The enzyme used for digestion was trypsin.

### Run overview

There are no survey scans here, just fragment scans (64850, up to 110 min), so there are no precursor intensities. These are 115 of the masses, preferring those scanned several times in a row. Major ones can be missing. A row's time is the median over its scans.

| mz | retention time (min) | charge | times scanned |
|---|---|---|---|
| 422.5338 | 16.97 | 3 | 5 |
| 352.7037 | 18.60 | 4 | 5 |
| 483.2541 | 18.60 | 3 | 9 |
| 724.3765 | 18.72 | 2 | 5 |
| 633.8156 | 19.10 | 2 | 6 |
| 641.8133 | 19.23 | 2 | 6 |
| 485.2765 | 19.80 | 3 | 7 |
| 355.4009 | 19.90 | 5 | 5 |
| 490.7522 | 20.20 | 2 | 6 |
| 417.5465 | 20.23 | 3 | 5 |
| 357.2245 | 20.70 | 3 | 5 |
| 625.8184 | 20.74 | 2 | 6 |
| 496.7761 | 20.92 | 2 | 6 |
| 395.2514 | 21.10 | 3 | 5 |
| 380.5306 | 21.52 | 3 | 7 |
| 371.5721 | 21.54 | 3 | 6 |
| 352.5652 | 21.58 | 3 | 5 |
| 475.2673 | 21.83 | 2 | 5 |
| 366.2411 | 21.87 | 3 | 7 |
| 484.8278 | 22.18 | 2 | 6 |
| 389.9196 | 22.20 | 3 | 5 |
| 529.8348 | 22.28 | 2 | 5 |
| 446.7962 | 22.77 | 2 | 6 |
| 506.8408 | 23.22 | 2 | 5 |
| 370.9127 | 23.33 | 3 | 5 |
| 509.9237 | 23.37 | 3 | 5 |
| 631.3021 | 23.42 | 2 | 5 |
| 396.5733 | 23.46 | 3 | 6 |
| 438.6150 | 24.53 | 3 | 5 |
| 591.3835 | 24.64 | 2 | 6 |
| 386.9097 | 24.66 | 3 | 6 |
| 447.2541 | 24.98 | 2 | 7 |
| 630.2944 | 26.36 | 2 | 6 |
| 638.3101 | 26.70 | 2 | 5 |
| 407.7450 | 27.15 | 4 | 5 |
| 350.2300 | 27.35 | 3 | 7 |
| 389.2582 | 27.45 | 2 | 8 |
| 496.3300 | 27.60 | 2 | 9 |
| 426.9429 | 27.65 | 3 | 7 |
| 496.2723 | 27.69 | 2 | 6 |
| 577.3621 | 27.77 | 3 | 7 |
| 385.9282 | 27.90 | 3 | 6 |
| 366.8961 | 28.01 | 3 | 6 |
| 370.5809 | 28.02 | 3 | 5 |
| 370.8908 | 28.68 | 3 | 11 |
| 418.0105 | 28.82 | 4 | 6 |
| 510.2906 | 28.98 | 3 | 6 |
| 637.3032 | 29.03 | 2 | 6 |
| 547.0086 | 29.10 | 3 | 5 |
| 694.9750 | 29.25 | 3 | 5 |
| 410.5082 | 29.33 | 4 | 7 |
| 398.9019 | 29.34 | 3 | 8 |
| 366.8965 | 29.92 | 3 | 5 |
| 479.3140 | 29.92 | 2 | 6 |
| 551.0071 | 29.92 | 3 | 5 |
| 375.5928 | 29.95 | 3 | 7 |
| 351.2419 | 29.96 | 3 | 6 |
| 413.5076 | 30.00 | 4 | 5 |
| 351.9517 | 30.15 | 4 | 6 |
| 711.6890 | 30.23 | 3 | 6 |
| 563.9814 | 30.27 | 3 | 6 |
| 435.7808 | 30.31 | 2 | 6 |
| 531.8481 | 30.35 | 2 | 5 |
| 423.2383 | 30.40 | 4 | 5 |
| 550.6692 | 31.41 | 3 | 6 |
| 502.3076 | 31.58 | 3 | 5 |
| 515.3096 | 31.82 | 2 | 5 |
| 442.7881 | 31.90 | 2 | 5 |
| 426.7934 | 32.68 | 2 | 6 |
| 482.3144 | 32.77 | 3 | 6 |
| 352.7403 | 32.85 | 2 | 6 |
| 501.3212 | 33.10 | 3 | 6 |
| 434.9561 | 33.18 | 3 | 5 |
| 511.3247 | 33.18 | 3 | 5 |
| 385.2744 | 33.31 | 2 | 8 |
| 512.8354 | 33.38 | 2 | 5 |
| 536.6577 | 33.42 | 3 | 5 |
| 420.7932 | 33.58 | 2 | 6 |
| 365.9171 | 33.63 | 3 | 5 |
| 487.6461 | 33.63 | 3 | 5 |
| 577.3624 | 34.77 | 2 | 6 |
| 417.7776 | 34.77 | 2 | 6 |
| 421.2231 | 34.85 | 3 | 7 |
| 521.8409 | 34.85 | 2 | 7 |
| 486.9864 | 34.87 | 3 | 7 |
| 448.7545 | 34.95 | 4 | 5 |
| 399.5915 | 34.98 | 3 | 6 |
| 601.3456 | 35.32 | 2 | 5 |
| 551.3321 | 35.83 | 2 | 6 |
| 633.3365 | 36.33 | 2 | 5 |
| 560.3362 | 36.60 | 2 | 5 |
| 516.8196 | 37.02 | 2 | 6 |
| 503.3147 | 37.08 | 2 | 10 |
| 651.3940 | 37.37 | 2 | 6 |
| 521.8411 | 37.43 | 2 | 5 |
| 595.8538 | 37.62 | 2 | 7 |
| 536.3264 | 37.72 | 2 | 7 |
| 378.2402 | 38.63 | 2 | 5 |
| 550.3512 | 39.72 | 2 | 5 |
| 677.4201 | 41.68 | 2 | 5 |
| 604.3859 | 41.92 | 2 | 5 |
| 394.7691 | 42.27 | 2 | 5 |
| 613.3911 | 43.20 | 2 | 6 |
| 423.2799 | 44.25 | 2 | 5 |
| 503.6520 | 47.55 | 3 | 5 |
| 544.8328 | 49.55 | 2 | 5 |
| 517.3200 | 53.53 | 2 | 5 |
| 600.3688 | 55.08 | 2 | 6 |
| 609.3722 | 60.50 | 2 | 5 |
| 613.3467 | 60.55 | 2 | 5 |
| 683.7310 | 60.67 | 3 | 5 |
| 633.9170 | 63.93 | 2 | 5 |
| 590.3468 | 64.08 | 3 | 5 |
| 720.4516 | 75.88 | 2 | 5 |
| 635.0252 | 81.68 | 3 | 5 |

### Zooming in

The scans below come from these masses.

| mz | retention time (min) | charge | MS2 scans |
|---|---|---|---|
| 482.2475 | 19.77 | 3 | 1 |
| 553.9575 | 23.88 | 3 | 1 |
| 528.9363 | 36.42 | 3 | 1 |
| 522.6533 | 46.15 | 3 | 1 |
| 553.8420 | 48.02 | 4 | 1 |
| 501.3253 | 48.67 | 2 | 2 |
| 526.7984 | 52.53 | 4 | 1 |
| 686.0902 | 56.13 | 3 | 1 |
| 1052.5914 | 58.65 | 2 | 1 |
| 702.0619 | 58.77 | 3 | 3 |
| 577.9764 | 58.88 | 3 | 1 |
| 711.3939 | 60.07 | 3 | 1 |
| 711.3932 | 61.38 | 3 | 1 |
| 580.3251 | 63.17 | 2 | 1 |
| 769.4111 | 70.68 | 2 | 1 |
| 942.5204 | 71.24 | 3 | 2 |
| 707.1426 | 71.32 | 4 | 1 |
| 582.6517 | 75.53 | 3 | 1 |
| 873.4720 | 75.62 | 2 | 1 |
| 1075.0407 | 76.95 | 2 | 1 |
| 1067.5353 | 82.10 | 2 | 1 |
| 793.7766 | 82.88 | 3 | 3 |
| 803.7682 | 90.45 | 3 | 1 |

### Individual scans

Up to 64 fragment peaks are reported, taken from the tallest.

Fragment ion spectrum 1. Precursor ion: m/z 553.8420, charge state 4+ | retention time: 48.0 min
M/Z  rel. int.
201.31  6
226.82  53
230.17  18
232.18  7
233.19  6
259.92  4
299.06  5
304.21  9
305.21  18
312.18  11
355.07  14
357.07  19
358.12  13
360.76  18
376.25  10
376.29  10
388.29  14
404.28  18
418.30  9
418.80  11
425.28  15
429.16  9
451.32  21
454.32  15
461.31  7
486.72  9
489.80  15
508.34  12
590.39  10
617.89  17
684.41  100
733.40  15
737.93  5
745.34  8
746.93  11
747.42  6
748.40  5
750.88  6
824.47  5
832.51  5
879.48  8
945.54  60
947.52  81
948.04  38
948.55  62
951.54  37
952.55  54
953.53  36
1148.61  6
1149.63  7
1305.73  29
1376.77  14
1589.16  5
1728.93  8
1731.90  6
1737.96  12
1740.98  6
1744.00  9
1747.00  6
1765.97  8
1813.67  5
Peak annotations: y2++ +K[TMTpro]R = 304.21, y3++ +I = 360.76, y4++ +E = 425.28, y5++ +E = 489.80, y8+ +PTE = 1305.73, y9+ +A = 1376.77, b1+ +[TMTpro]-V = 404.28, b2++ +K[TMTpro] = 418.80, b3++ +A = 454.32, b6++ +PTE = 617.89, b8++ +EE = 746.93, y2-NH3+ = 590.39, y4-NH3+ = 832.51, b8-H2O++ = 737.93, a1+ = 376.29, tag ion = 305.21
First choice: [TMTpro]-VK[TMTpro]APTEEEIK[TMTpro]R (very high)

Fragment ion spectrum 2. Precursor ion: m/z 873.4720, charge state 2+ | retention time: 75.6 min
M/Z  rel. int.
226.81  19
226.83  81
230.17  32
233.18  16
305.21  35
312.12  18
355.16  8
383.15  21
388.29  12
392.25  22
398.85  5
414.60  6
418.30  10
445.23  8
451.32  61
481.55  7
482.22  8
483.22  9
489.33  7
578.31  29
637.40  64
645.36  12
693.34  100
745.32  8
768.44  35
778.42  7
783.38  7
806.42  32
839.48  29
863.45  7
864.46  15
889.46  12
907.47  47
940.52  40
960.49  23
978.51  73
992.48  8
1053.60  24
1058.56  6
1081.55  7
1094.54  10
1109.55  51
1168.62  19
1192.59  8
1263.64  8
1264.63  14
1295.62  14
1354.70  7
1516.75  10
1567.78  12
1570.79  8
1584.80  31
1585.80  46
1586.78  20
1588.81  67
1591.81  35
Peak annotations: y1+ +K[TMTpro] = 451.32, y2+ +W = 637.40, y3+ +M = 768.44, y4+ +A = 839.48, y5+ +T = 940.52, y6+ +I = 1053.60, y7+ +D = 1168.62, y9+ +AD = 1354.70, b1+ +[TMTpro]-S = 392.25, b3+ +AD = 578.31, b4+ +D = 693.34, b5+ +I = 806.42, b6+ +T = 907.47, b7+ +A = 978.51, b8+ +M = 1109.55, b9+ +W = 1295.62, b6-H2O+ = 889.46, b7-H2O+ = 960.49, a5+ = 778.42, a8+ = 1081.55, parent-H2O++ = 864.46, tag ion = 305.21
First choice: [TMTpro]-SADDITAMWK[TMTpro] (very high)

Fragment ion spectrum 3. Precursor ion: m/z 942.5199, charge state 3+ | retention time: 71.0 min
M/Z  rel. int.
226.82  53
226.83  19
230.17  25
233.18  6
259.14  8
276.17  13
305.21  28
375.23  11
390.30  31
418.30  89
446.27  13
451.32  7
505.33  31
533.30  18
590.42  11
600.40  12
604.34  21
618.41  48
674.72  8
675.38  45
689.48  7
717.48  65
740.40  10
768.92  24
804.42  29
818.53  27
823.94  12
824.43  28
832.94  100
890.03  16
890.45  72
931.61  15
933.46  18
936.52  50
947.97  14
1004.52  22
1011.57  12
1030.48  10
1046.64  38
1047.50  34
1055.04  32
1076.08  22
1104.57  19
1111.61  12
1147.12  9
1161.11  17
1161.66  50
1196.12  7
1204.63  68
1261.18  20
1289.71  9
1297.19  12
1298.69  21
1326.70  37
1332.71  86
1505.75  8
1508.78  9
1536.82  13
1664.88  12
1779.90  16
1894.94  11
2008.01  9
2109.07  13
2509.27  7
Peak annotations: y2+ +TR = 276.17, y3+ +V = 375.23, y4+ +A = 446.27, y5+ +S = 533.30, y6+ +A = 604.34, y7+ +A = 675.38, y8+ +E = 804.42, y9+ +E = 933.46, y10+ +N = 1047.50, y11++ +K[TMTpro] = 740.40, y12+ +G = 1536.82, y12++ = 768.92, y13+ +Q = 1664.88, y13++ = 832.94, y14+ +D = 1779.90, y14++ = 890.45, y15+ +D = 1894.94, y15++ = 947.97, y16+ +L = 2008.01, y16++ = 1004.52, y17+ +T = 2109.07, y17++ = 1055.04, y18++ +V = 1104.57, y19++ +L = 1161.11, y20++ +S = 1204.63, b1+ +[TMTpro]-I = 418.30, b2+ +S = 505.33, b3+ +L = 618.41, b4+ +V = 717.48, b5+ +T = 818.53, b6+ +L = 931.61, b7+ +D = 1046.64, b8+ +D = 1161.66, b11++ +QGK[TMTpro] = 890.03, b13++ +NE = 1011.57, b14++ +E = 1076.08, b15++ +A = 1111.61, b16++ +A = 1147.12, y2-NH3+ = 259.14, y10-NH3+ = 1030.48, y13-H2O++ = 823.94, y13-NH3++ = 824.43, y20-NH3++ = 1196.12, b3-H2O+ = 600.40, a1+ = 390.30, a3+ = 590.42, a4+ = 689.48, parent-H2O+++ = 936.52, tag ion = 305.21
First choice: [TMTpro]-ISLVTLDDQGK[TMTpro]NEEAASAVTR (very high)

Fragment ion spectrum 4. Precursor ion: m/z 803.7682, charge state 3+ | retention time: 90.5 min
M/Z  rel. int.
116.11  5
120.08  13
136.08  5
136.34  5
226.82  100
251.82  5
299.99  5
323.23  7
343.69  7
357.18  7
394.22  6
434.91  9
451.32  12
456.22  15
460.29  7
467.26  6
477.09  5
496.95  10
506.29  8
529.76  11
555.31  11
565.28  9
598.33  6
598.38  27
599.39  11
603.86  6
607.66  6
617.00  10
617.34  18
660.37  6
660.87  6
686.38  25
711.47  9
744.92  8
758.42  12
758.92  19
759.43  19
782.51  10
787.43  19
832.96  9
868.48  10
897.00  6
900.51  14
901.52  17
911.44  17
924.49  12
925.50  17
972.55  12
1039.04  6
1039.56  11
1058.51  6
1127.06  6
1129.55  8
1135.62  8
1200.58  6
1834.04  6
Peak annotations: y1+ +K[TMTpro] = 451.32, y2+ +F = 598.38, y3+ +I = 711.47, y4+ +A = 782.51, b5+ = 911.44, b6+ +F = 1058.51, b7+ +A = 1129.55, b8+ +A = 1200.58, immonium F = 120.08
First choice: [TMTpro]-NFSEEFAALQDAAIFK[TMTpro] (very high)

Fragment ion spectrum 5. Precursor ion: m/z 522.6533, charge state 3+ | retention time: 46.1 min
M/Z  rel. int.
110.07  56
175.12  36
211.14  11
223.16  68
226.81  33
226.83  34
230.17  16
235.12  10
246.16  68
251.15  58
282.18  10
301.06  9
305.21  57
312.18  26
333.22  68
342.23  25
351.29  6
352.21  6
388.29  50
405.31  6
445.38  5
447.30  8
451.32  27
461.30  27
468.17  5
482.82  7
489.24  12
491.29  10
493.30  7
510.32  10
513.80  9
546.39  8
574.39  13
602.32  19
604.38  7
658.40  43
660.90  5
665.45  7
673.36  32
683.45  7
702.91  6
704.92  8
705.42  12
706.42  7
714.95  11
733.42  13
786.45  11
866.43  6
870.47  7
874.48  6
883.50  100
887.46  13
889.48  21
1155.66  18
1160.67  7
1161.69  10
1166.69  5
Peak annotations: y1+ +R = 175.12, y2+ +A = 246.16, y5+ +AGD = 489.24, y6+ +L = 602.32, y7+ +A = 673.36, y8+ +I = 786.45, y9+ +P = 883.50, y10++ +K[TMTpro] = 658.40, y11++ +L = 714.95, b2+ +HL = 251.15, b3+ +K[TMTpro] = 683.45, b3++ = 342.23, b5++ +PI = 447.30, b6++ +A = 482.82, b10++ = 660.90, b3-H2O+ = 665.45, b3-H2O++ = 333.22, a2+ = 223.16, int PI = 211.14, int PIA = 282.18, int LK[TMTpro] = 546.39, immonium H = 110.07, tag ion = 305.21
First choice: HLK[TMTpro]PIALAGDAR (very high)

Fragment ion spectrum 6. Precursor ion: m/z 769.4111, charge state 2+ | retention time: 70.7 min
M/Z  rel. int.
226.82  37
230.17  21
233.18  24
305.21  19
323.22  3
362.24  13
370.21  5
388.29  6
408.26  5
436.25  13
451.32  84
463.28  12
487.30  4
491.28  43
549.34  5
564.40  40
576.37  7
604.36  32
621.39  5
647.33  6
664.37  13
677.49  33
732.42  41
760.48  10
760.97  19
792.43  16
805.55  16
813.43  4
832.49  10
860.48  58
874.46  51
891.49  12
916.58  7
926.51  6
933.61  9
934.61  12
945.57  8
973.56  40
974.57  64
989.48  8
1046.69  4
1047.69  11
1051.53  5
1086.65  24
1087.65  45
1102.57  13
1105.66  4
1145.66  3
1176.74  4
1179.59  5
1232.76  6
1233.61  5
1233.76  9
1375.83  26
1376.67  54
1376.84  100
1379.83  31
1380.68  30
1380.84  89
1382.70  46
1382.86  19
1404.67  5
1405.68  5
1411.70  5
Peak annotations: y4+ = 487.30, y5+ +C[Carbamidomethyl] = 647.33, y7+ +QV = 874.46, y8+ +D = 989.48, y9+ +L = 1102.57, b1+ +[TMTpro]-M = 436.25, b2+ +L = 549.34, b3+ +D = 664.37, b4+ +Q = 792.43, b5+ +V = 891.49, b6+ +C[Carbamidomethyl] = 1051.53, b7+ +Q = 1179.59, a1+ = 408.26, tag ion = 305.21
First choice: [TMTpro]-MLDQVC[Carbamidomethyl]QLAR (high)
Probably mixed in: [TMTpro]-GELQQLIK[TMTpro], charge 2, m/z 768.98; its peaks: y1+ = 451.32, b2+ = 491.28, y2+ = 564.40, b3+ = 604.36, y3+ = 677.49, b4+ = 732.42, y4+ = 805.55, b5+ = 860.48, y5+ = 933.61, b6+ = 973.56, y6+ = 1046.69, b7+ = 1086.65

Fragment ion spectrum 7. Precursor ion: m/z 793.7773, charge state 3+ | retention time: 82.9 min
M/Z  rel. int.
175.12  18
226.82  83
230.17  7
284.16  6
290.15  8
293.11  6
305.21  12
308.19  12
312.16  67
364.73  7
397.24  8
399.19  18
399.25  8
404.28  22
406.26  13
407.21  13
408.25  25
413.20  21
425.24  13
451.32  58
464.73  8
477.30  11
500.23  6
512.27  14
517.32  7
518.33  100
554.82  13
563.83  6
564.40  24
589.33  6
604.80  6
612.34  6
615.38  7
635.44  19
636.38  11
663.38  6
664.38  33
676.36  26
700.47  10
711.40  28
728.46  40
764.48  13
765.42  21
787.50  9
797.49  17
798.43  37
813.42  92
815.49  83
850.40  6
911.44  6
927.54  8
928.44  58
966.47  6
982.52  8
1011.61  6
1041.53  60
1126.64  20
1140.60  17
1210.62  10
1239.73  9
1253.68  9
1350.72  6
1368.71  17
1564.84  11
Peak annotations: y1+ +R = 175.12, y2+ +D = 290.15, y5+ +VTV = 589.33, y6+ +S = 676.36, y7+ +H = 813.42, y7++ = 407.21, y8+ +D = 928.44, y8++ = 464.73, y9+ +I = 1041.53, y10+ +V = 1140.60, y11+ +L = 1253.68, y12+ +D = 1368.71, y14+ +PV = 1564.84, b1+ +[TMTpro]-V = 404.28, b2+ +N = 518.33, b3+ +P = 615.38, b4+ +L = 728.46, b5+ +S = 815.49, b7+ +PV = 1011.61, b8+ +D = 1126.64, b9+ +L = 1239.73, y9-H2O++ = 512.27, b5-H2O+ = 797.49, a4+ = 700.47, a5+ = 787.50, int SPV = 284.16, int PVD = 312.16, int LSPV = 397.24, int SPVD = 399.19, int PVDL = 425.24, tag ion = 305.21
First choice: [TMTpro]-VNPLSPVDLVIDHSVTVDR (very high)

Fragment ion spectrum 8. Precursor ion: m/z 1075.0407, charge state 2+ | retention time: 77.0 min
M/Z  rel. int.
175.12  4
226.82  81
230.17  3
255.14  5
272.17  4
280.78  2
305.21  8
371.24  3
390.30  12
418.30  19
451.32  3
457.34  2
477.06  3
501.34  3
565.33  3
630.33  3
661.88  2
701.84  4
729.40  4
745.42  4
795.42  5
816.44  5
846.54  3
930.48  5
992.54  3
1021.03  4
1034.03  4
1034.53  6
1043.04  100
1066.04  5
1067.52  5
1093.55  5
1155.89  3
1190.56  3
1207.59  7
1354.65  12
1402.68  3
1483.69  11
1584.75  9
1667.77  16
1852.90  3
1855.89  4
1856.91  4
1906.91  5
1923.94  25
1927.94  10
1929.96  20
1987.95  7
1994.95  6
Peak annotations: y1+ +R = 175.12, y2+ +P = 272.17, y3+ +V = 371.24, y5+ +MQ = 630.33, y6+ +V = 729.40, y7+ +S = 816.44, y8+ +N = 930.48, y9+ +Y = 1093.55, y10+ +N = 1207.59, y11+ +F = 1354.65, y12+ +E = 1483.69, y13+ +T = 1584.75, b1+ +[TMTpro]-L = 418.30, b2+ +M[Oxidation] = 565.33, b4+ +TE = 795.42, y2-NH3+ = 255.14, y10-NH3+ = 1190.56, b6-CH4SO+ = 992.54, b9-H2O+ = 1402.68, a1+ = 390.30, parent-CH4SO++ = 1043.04, parent-H2O++ = 1066.04, tag ion = 305.21
First choice: [TMTpro]-LM[Oxidation]TEFNYNSVMQVPR (very high)

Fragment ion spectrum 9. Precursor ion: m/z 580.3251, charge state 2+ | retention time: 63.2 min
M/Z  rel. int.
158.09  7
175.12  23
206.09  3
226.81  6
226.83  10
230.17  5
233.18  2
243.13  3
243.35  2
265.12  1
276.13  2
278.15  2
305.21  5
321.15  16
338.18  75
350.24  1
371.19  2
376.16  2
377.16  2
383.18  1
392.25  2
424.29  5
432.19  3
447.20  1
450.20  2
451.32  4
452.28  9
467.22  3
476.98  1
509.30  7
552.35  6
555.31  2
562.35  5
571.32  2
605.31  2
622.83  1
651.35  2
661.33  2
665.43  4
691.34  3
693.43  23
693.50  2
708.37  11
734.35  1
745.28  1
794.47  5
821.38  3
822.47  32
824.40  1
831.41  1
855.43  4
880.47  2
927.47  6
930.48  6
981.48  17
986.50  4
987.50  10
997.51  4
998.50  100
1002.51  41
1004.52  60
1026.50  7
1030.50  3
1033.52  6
Peak annotations: y1+ +R = 175.12, y2+ +Y = 338.18, y3+ +E = 467.22, y5+ +AL = 651.35, y6+ +G = 708.37, b1+ +[TMTpro]-F = 452.28, b2+ +G = 509.30, b4+ +AL = 693.43, b5+ +E = 822.47, y1-NH3+ = 158.09, y2-NH3+ = 321.15, y3-NH3+ = 450.20, y6-NH3+ = 691.34, a1+ = 424.29, a3+ = 552.35, a4+ = 665.43, a5+ = 794.47, parent-H2O++ = 571.32, int GALE = 371.19, tag ion = 305.21
First choice: [TMTpro]-FGALEYR (high)

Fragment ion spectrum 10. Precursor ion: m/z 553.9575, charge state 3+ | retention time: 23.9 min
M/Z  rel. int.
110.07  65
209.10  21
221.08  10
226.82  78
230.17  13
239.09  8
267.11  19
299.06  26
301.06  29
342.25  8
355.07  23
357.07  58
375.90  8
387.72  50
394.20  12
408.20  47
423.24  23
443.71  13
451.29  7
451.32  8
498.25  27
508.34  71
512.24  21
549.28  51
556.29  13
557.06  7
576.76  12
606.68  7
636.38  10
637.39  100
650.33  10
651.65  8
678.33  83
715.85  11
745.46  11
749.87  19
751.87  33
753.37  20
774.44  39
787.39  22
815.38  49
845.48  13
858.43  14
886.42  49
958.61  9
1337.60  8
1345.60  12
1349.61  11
Peak annotations: y1+ +K[TMTpro] = 451.32, y2+ +G = 508.34, y3+ +E = 637.39, y4+ +H = 774.44, y4++ = 387.72, y5+ +A = 845.48, y5++ = 423.24, y7++ +EH = 556.29, b2+ +[TMTpro]-ED = 549.28, b3+ +E = 678.33, b4+ +H = 815.38, b4++ = 408.20, b5+ +A = 886.42, b5++ = 443.71, b6++ +H = 512.24, b7++ +E = 576.76, a3+ = 650.33, a4+ = 787.39, a5+ = 858.43, int HA = 209.10, int EH = 267.11, immonium H = 110.07
First choice: [TMTpro]-EDEHAHEGK[TMTpro] (very high)

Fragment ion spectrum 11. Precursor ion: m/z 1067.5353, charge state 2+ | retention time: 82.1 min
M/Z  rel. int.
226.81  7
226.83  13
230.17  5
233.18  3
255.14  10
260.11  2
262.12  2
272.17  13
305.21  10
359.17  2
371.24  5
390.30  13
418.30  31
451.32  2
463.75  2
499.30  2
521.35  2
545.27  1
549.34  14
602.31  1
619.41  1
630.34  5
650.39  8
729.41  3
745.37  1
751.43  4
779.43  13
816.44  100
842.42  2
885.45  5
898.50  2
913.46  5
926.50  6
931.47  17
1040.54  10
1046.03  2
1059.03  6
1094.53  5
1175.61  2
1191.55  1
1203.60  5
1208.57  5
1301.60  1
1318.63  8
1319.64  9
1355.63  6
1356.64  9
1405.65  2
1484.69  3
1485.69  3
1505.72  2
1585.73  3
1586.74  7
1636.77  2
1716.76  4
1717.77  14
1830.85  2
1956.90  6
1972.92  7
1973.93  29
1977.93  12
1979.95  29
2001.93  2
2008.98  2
Relative to scan 8, the neutral mass is about 15.01 Da lighter. The peaks in common include scan 8's b1+, y2+, y3+, y5+, y6+ and y7+.
Peak annotations: y2+ +PR = 272.17, y3+ +V = 371.24, y4+ +Q = 499.30, y5+ +M = 630.34, y6+ +V = 729.41, y7+ +S = 816.44, y8+ +N[Deamidated] = 931.47, y9+ +Y = 1094.53, y10+ +N = 1208.57, y11+ +F = 1355.63, y12+ +E = 1484.69, y13+ +T = 1585.73, y14+ +M = 1716.76, b1+ +[TMTpro]-L = 418.30, b2+ +M = 549.34, b3+ +T = 650.39, b4+ +E = 779.43, b5+ +F = 926.50, b6+ +N = 1040.54, b7+ +Y = 1203.60, b8+ +N[Deamidated] = 1318.63, b9+ +S = 1405.65, y2-NH3+ = 255.14, y8-H2O+ = 913.46, y10-NH3+ = 1191.55, b8-NH3+ = 1301.60, a1+ = 390.30, a2+ = 521.35, a4+ = 751.43, a5+ = 898.50, a7+ = 1175.61, parent-NH3++ = 1059.03, int MQ = 260.11, int FN = 262.12, int VMQ = 359.17, tag ion = 305.21, b8+ isotope = 1319.64, y11+ isotope = 1356.64, y12+ isotope = 1485.69
First choice: [TMTpro]-LMTEFNYN[Deamidated]SVMQVPR (very high)

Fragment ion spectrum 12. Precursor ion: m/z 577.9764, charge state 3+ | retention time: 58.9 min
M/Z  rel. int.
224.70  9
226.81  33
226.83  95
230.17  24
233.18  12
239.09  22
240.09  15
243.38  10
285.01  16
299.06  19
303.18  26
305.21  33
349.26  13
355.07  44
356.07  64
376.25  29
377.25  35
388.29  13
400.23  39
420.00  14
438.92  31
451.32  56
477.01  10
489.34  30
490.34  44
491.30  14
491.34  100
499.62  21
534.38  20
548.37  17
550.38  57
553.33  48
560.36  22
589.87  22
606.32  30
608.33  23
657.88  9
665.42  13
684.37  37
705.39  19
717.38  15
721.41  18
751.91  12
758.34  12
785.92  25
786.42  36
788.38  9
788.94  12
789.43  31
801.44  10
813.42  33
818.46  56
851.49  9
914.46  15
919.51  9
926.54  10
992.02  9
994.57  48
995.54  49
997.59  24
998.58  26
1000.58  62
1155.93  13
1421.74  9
Peak annotations: y2+ +QR = 303.18, y3+ +P = 400.23, y5+ +AH = 608.33, y6+ +L = 721.41, y7+ +P = 818.46, y8+ +T = 919.51, b2+ +[TMTpro]-TF = 553.33, b3+ +M = 684.37, b4+ +E = 813.42, b5+ +T = 914.46, y7-NH3+ = 801.44, tag ion = 305.21
First choice: [TMTpro]-TFMETPLAHPQR (very high)

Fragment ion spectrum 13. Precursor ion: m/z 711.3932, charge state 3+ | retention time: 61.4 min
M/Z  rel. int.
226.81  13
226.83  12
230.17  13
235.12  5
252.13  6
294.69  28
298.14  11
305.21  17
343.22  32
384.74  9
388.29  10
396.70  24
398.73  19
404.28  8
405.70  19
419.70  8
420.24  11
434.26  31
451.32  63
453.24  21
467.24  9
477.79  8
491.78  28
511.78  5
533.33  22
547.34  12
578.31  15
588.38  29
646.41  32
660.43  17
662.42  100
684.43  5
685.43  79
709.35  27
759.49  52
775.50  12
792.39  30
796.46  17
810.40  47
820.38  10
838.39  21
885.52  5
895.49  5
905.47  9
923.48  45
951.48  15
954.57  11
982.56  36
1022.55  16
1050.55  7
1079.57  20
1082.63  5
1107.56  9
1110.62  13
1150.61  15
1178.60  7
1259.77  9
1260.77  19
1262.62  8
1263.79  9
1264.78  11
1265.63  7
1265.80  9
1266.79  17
Peak annotations: y1+ +K[TMTpro] = 451.32, y2+ +H = 588.38, y2++ = 294.69, y3+ +P = 685.43, y3++ = 343.22, y5+ +AT[Formyl] = 885.52, y6+ +P = 982.56, y6++ = 491.78, y8+ +GA = 1110.62, b1+ +[TMTpro]-D = 420.24, b3+ +GT = 578.31, b4+ +M = 709.35, b5+ +T = 810.40, b6+ +L = 923.48, b7+ +V = 1022.55, b8+ +G = 1079.57, b9+ +A = 1150.61, y4-H2O+ = 796.46, y4-H2O++ = 398.73, y5-H2O++ = 434.26, b5-H2O+ = 792.39, b6-H2O+ = 905.47, a6+ = 895.49, int PH = 235.12, int PAT[Formyl] = 298.14, tag ion = 305.21
First choice: [TMTpro]-DGTMTLVGAPAT[Formyl]PHK[TMTpro] (high)

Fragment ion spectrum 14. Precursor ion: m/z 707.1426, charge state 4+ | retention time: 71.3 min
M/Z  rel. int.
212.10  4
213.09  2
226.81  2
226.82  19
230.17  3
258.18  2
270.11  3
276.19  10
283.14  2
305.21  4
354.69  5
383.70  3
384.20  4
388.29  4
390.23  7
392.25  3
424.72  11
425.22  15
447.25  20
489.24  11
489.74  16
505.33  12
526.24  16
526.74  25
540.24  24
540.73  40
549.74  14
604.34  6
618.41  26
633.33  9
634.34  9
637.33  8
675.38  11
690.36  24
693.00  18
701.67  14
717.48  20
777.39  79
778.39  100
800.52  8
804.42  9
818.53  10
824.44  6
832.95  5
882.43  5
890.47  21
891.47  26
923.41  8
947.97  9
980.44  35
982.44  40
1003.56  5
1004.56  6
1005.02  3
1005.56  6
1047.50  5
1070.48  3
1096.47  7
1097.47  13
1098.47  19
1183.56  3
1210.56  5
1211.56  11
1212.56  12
The same neutral mass as scan 3, in a different charge state and at about the same time. Shared peaks include scan 3's b5+, y6+, y7+, y8+, y10+, y13++, y14++ and y15++.
Peak annotations: y6+ = 604.34, y7+ +A = 675.38, y8+ +E = 804.42, y10+ +NE = 1047.50, y13++ +QGK[TMTpro] = 832.95, y14++ +D = 890.47, y15++ +D = 947.97, b2+ +[TMTpro]-IS = 505.33, b3+ +L = 618.41, b4+ +V = 717.48, b5+ +T = 818.53, y13-NH3++ = 824.44, b5-H2O+ = 800.52, tag ion = 305.21
First choice: [TMTpro]-ISLVTLDDQGK[TMTpro]NEEAASAVTR (very high)

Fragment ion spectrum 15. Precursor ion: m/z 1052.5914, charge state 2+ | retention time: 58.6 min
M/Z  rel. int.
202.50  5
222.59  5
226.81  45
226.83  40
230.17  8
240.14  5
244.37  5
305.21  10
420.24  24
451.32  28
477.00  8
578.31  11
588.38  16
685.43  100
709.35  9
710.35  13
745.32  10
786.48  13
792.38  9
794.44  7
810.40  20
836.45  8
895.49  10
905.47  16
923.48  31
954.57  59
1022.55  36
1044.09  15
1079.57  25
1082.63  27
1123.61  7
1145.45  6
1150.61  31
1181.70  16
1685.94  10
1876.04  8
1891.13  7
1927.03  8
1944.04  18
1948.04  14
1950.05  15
Relative to scan 13, this peptide measures about 27.99 Da lighter. Shared peaks include that scan's b5+, b6+, b7+, b8+, b9+, y1+, y2+ and y3+. Shifted by that mass: that scan's y6+ to 954.57, y8+ to 1082.63.
Peak annotations: y1+ +K[TMTpro] = 451.32, y2+ +H = 588.38, y3+ +P = 685.43, y4+ +T = 786.48, y6+ +PA = 954.57, y8+ +GA = 1082.63, y9+ +V = 1181.70, b1+ +[TMTpro]-D = 420.24, b3+ +GT = 578.31, b4+ +M = 709.35, b5+ +T = 810.40, b6+ +L = 923.48, b7+ +V = 1022.55, b8+ +G = 1079.57, b9+ +A = 1150.61, b5-H2O+ = 792.38, b6-H2O+ = 905.47, a6+ = 895.49, parent-NH3++ = 1044.09, tag ion = 305.21
First choice: [TMTpro]-DGTMTLVGAPATPHK[TMTpro] (very high)

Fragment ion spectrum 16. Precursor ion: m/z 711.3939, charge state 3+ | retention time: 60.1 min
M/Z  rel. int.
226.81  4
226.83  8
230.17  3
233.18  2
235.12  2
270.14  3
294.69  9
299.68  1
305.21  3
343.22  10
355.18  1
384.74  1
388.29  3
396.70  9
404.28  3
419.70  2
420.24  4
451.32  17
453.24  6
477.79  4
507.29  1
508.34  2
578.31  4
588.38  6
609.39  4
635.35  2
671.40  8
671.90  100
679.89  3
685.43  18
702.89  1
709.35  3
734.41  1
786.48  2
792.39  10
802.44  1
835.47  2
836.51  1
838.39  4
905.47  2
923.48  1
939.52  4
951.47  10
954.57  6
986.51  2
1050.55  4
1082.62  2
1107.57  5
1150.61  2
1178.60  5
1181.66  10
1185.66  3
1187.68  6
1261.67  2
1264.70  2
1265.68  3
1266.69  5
The same precursor as scan 13. A modification may sit on another residue here, which would move the fragments between the two sites. Shared peaks include that scan's b1+, b3+, b4+, y1+, y2+, y2++, y3+ and y3++.
Peak annotations: y1+ +K[TMTpro] = 451.32, y2+ +H = 588.38, y2++ = 294.69, y3+ +P = 685.43, y3++ = 343.22, y4+ +T = 786.48, y6+ +PA = 954.57, y6++ = 477.79, y8+ +GA = 1082.62, b1+ +[TMTpro]-D = 420.24, b3+ +GT = 578.31, b4+ +M = 709.35, b5+ +T[Formyl] = 838.39, b6+ +L = 951.47, b7+ +V = 1050.55, b8+ +G = 1107.57, b9+ +A = 1178.60, y4-H2O++ = 384.74, a6+ = 923.48, a9+ = 1150.61, int PAT = 270.14, tag ion = 305.21
First choice: [TMTpro]-DGTMT[Formyl]LVGAPATPHK[TMTpro] (high)

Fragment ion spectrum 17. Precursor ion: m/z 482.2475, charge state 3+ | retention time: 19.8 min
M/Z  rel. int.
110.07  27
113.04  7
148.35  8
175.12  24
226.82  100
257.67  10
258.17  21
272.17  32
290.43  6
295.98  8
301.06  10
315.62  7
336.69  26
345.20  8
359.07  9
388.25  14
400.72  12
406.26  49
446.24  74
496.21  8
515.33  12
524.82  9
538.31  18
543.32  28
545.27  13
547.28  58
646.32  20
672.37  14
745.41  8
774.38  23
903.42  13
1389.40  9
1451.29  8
Peak annotations: no assignments
First choice: unknown

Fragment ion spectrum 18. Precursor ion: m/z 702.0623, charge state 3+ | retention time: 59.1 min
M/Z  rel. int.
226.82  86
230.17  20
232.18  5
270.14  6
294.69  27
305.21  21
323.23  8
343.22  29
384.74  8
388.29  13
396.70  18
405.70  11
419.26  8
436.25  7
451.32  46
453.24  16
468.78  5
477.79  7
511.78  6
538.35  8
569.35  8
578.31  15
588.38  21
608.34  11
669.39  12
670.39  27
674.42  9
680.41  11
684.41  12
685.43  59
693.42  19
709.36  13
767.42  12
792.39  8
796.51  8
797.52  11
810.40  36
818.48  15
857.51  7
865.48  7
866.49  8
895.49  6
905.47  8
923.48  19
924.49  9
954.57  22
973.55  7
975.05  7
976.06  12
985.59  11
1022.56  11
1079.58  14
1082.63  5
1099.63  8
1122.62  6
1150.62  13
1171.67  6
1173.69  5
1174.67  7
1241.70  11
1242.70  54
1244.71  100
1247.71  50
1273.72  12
The same neutral mass as scan 15, at another charge. The peaks in common include that scan's b7+, b8+, b9+, y1+, y2+, y3+, y6+ and y8+.
Peak annotations: y1+ +K[TMTpro] = 451.32, y2+ +H = 588.38, y2++ = 294.69, y3+ +P = 685.43, y3++ = 343.22, y5+ +AT = 857.51, y6+ +P = 954.57, y6++ = 477.79, y8+ +GA = 1082.63, b3+ +[TMTpro]-DGT = 578.31, b4+ +M = 709.36, b5+ +T = 810.40, b6+ +L = 923.48, b7+ +V = 1022.56, b8+ +G = 1079.58, b9+ +A = 1150.62, y4-H2O++ = 384.74, y6-H2O++ = 468.78, b5-H2O+ = 792.39, b6-H2O+ = 905.47, a6+ = 895.49, a9+ = 1122.62, int PAT = 270.14, tag ion = 305.21
First choice: [TMTpro]-DGTMTLVGAPATPHK[TMTpro] (very high)

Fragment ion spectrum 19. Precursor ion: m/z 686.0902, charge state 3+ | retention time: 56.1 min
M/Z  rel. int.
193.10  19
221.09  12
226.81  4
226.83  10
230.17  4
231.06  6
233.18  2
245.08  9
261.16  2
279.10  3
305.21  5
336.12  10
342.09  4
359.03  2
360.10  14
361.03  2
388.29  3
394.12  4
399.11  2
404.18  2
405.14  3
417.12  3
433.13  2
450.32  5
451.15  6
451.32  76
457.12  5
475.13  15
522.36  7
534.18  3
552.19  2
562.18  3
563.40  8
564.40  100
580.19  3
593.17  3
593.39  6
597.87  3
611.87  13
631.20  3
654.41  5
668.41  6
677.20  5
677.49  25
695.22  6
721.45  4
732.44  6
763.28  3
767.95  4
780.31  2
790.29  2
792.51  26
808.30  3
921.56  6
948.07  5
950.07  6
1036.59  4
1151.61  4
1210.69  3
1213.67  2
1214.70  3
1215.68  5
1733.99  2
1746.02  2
Peak annotations: y1+ +K[TMTpro] = 451.32, y2+ +A = 522.36, y3+ +A = 593.39, y4+ +Q = 721.45, b5++ = 611.87, b6++ +I = 668.41, b7++ +Q = 732.44, b8++ +A = 767.95, tag ion = 305.21
First choice: [TMTpro]-K[TMTpro]INEEIQAAK[TMTpro] (very high)

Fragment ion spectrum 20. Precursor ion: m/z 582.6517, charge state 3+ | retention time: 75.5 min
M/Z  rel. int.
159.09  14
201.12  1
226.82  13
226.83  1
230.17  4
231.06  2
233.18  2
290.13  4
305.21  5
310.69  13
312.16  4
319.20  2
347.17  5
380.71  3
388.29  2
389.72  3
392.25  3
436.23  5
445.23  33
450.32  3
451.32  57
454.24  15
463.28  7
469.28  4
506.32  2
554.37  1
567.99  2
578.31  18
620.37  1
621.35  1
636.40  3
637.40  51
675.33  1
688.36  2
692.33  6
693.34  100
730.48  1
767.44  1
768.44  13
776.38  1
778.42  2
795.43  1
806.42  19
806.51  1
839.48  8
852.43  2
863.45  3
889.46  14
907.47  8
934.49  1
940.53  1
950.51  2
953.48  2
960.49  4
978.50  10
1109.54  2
The same neutral mass as scan 2, at another charge and at about the same time. Shared peaks include that scan's b6+, b7+, b8+, y1+, y2+, y3+, y4+ and y5+.
Peak annotations: y1+ +K[TMTpro] = 451.32, y2+ +W = 637.40, y2++ = 319.20, y3+ +M = 768.44, y4+ +A = 839.48, y5+ +T = 940.53, b1+ +[TMTpro]-S = 392.25, b2+ +A = 463.28, b3+ +D = 578.31, b4+ +D = 693.34, b5+ +I = 806.42, b6+ +T = 907.47, b7+ +A = 978.50, b8+ +M = 1109.54, y2-NH3+ = 620.37, y2-NH3++ = 310.69, b4-H2O+ = 675.33, b6-H2O+ = 889.46, b7-H2O+ = 960.49, a5+ = 778.42, a7+ = 950.51, int DD = 231.06, immonium W = 159.09, tag ion = 305.21
First choice: [TMTpro]-SADDITAMWK[TMTpro] (very high)

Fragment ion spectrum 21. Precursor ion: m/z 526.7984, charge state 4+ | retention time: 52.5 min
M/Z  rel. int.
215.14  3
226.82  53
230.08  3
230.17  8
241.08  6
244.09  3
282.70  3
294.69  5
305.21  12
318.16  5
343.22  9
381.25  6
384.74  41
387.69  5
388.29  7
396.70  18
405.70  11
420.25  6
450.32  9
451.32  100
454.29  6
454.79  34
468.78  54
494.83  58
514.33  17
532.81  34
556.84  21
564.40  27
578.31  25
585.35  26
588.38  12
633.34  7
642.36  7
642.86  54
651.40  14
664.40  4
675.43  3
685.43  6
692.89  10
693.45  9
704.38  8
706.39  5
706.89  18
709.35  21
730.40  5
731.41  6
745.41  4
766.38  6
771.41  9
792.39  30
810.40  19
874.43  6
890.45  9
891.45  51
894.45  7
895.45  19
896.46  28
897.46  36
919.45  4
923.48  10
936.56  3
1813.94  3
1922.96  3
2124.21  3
The same neutral mass as scan 18, at another charge, but 7 min earlier. The peaks in common include scan 18's b4+, b5+, b6+, y1+, y2+, y2++, y3+ and y3++.
Peak annotations: y1+ +K[TMTpro] = 451.32, y2+ +H = 588.38, y2++ = 294.69, y3+ +P = 685.43, y3++ = 343.22, b3+ +[TMTpro]-DGT = 578.31, b4+ +M = 709.35, b5+ +T = 810.40, b6+ +L = 923.48, y4-H2O++ = 384.74, y5-H2O++ = 420.25, y6-H2O+ = 936.56, y6-H2O++ = 468.78, y8-H2O++ = 532.81, b5-H2O+ = 792.39, tag ion = 305.21
First choice: [TMTpro]-DGTMTLVGAPATPHK[TMTpro] (very high)

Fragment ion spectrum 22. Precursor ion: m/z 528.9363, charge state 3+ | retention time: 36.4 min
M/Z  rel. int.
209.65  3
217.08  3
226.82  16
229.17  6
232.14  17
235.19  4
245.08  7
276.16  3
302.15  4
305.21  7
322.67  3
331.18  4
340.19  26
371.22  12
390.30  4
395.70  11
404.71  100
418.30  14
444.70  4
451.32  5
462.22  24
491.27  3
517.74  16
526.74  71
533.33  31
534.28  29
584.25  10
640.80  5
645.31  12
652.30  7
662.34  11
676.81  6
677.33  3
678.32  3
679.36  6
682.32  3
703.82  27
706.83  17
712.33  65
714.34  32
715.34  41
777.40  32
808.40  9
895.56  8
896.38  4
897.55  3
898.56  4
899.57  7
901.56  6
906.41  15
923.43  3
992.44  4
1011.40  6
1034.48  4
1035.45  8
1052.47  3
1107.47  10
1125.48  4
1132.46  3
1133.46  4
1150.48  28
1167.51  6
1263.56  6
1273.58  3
Peak annotations: y2+ +GR = 232.14, y4++ +YR = 276.16, y5+ +Q = 679.36, y5++ = 340.19, y6+ +E = 808.40, y6++ = 404.71, y7+ +D = 923.43, y7++ = 462.22, y8+ +E = 1052.47, y8++ = 526.74, y9+ +D = 1167.51, y9++ = 584.25, b1+ +[TMTpro]-L = 418.30, b2+ +D = 533.33, b4+ +ED = 777.40, y3-NH3+ = 371.22, y4-NH3+ = 534.28, y5-NH3+ = 662.34, y6-H2O++ = 395.70, y7-NH3+ = 906.41, y8-NH3+ = 1035.45, y8-H2O++ = 517.74, y9-NH3+ = 1150.48, a1+ = 390.30, int DE-CO = 217.08, int DE = 245.08, tag ion = 305.21
First choice: [TMTpro]-LDEDEQYRGR (very high)

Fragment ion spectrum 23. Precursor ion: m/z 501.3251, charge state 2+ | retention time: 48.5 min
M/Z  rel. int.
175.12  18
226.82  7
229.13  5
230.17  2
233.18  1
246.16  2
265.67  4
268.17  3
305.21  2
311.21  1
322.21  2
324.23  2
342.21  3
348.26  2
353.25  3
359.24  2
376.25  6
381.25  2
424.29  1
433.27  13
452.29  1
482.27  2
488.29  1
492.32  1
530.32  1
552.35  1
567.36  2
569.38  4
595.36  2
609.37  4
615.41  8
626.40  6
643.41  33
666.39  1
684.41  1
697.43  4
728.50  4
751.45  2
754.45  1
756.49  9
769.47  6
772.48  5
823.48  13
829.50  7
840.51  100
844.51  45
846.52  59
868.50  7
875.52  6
Peak annotations: y1+ +R = 175.12, y2+ +A = 246.16, y3+ +I = 359.24, y5+ +PL = 569.38, y6+ +G = 626.40, b1+ +[TMTpro]-A = 376.25, b2+ +G = 433.27, b3+ +P = 530.32, b4+ +L = 643.41, b5+ +I = 756.49, y2-NH3+ = 229.13, y3-NH3+ = 342.21, y5-NH3+ = 552.35, y6-NH3+ = 609.37, a1+ = 348.26, a4+ = 615.41, a5+ = 728.50, parent-H2O++ = 492.32, int GPL = 268.17, int PLI = 324.23, int GPLI = 381.25, tag ion = 305.21
First choice: [TMTpro]-AGPLIAR (very high)

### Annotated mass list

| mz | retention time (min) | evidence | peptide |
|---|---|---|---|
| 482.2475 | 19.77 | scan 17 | no label |
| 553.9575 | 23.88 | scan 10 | [TMTpro]-EDEHAHEGK[TMTpro] |
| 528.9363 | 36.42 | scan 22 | [TMTpro]-LDEDEQYRGR |
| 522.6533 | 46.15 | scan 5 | HLK[TMTpro]PIALAGDAR |
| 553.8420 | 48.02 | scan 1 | [TMTpro]-VK[TMTpro]APTEEEIK[TMTpro]R |
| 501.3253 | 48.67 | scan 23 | [TMTpro]-AGPLIAR |
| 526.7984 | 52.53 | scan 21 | [TMTpro]-DGTMTLVGAPATPHK[TMTpro] |
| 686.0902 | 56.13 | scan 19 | [TMTpro]-K[TMTpro]INEEIQAAK[TMTpro] |
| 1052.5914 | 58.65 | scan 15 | [TMTpro]-DGTMTLVGAPATPHK[TMTpro] |
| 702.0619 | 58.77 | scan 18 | [TMTpro]-DGTMTLVGAPATPHK[TMTpro] |
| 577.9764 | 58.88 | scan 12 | [TMTpro]-TFMETPLAHPQR |
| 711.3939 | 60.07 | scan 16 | [TMTpro]-DGTMT[Formyl]LVGAPATPHK[TMTpro] |
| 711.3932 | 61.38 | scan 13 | [TMTpro]-DGTMTLVGAPAT[Formyl]PHK[TMTpro] |
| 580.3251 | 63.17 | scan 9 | [TMTpro]-FGALEYR |
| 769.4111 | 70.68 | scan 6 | [TMTpro]-MLDQVC[Carbamidomethyl]QLAR |
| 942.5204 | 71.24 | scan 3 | [TMTpro]-ISLVTLDDQGK[TMTpro]NEEAASAVTR |
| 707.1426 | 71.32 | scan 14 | [TMTpro]-ISLVTLDDQGK[TMTpro]NEEAASAVTR |
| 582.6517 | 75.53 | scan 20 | [TMTpro]-SADDITAMWK[TMTpro] |
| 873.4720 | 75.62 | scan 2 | [TMTpro]-SADDITAMWK[TMTpro] |
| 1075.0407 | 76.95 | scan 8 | [TMTpro]-LM[Oxidation]TEFNYNSVMQVPR |
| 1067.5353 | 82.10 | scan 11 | [TMTpro]-LMTEFNYN[Deamidated]SVMQVPR |
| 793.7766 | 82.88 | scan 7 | [TMTpro]-VNPLSPVDLVIDHSVTVDR |
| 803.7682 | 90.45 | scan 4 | [TMTpro]-NFSEEFAALQDAAIFK[TMTpro] |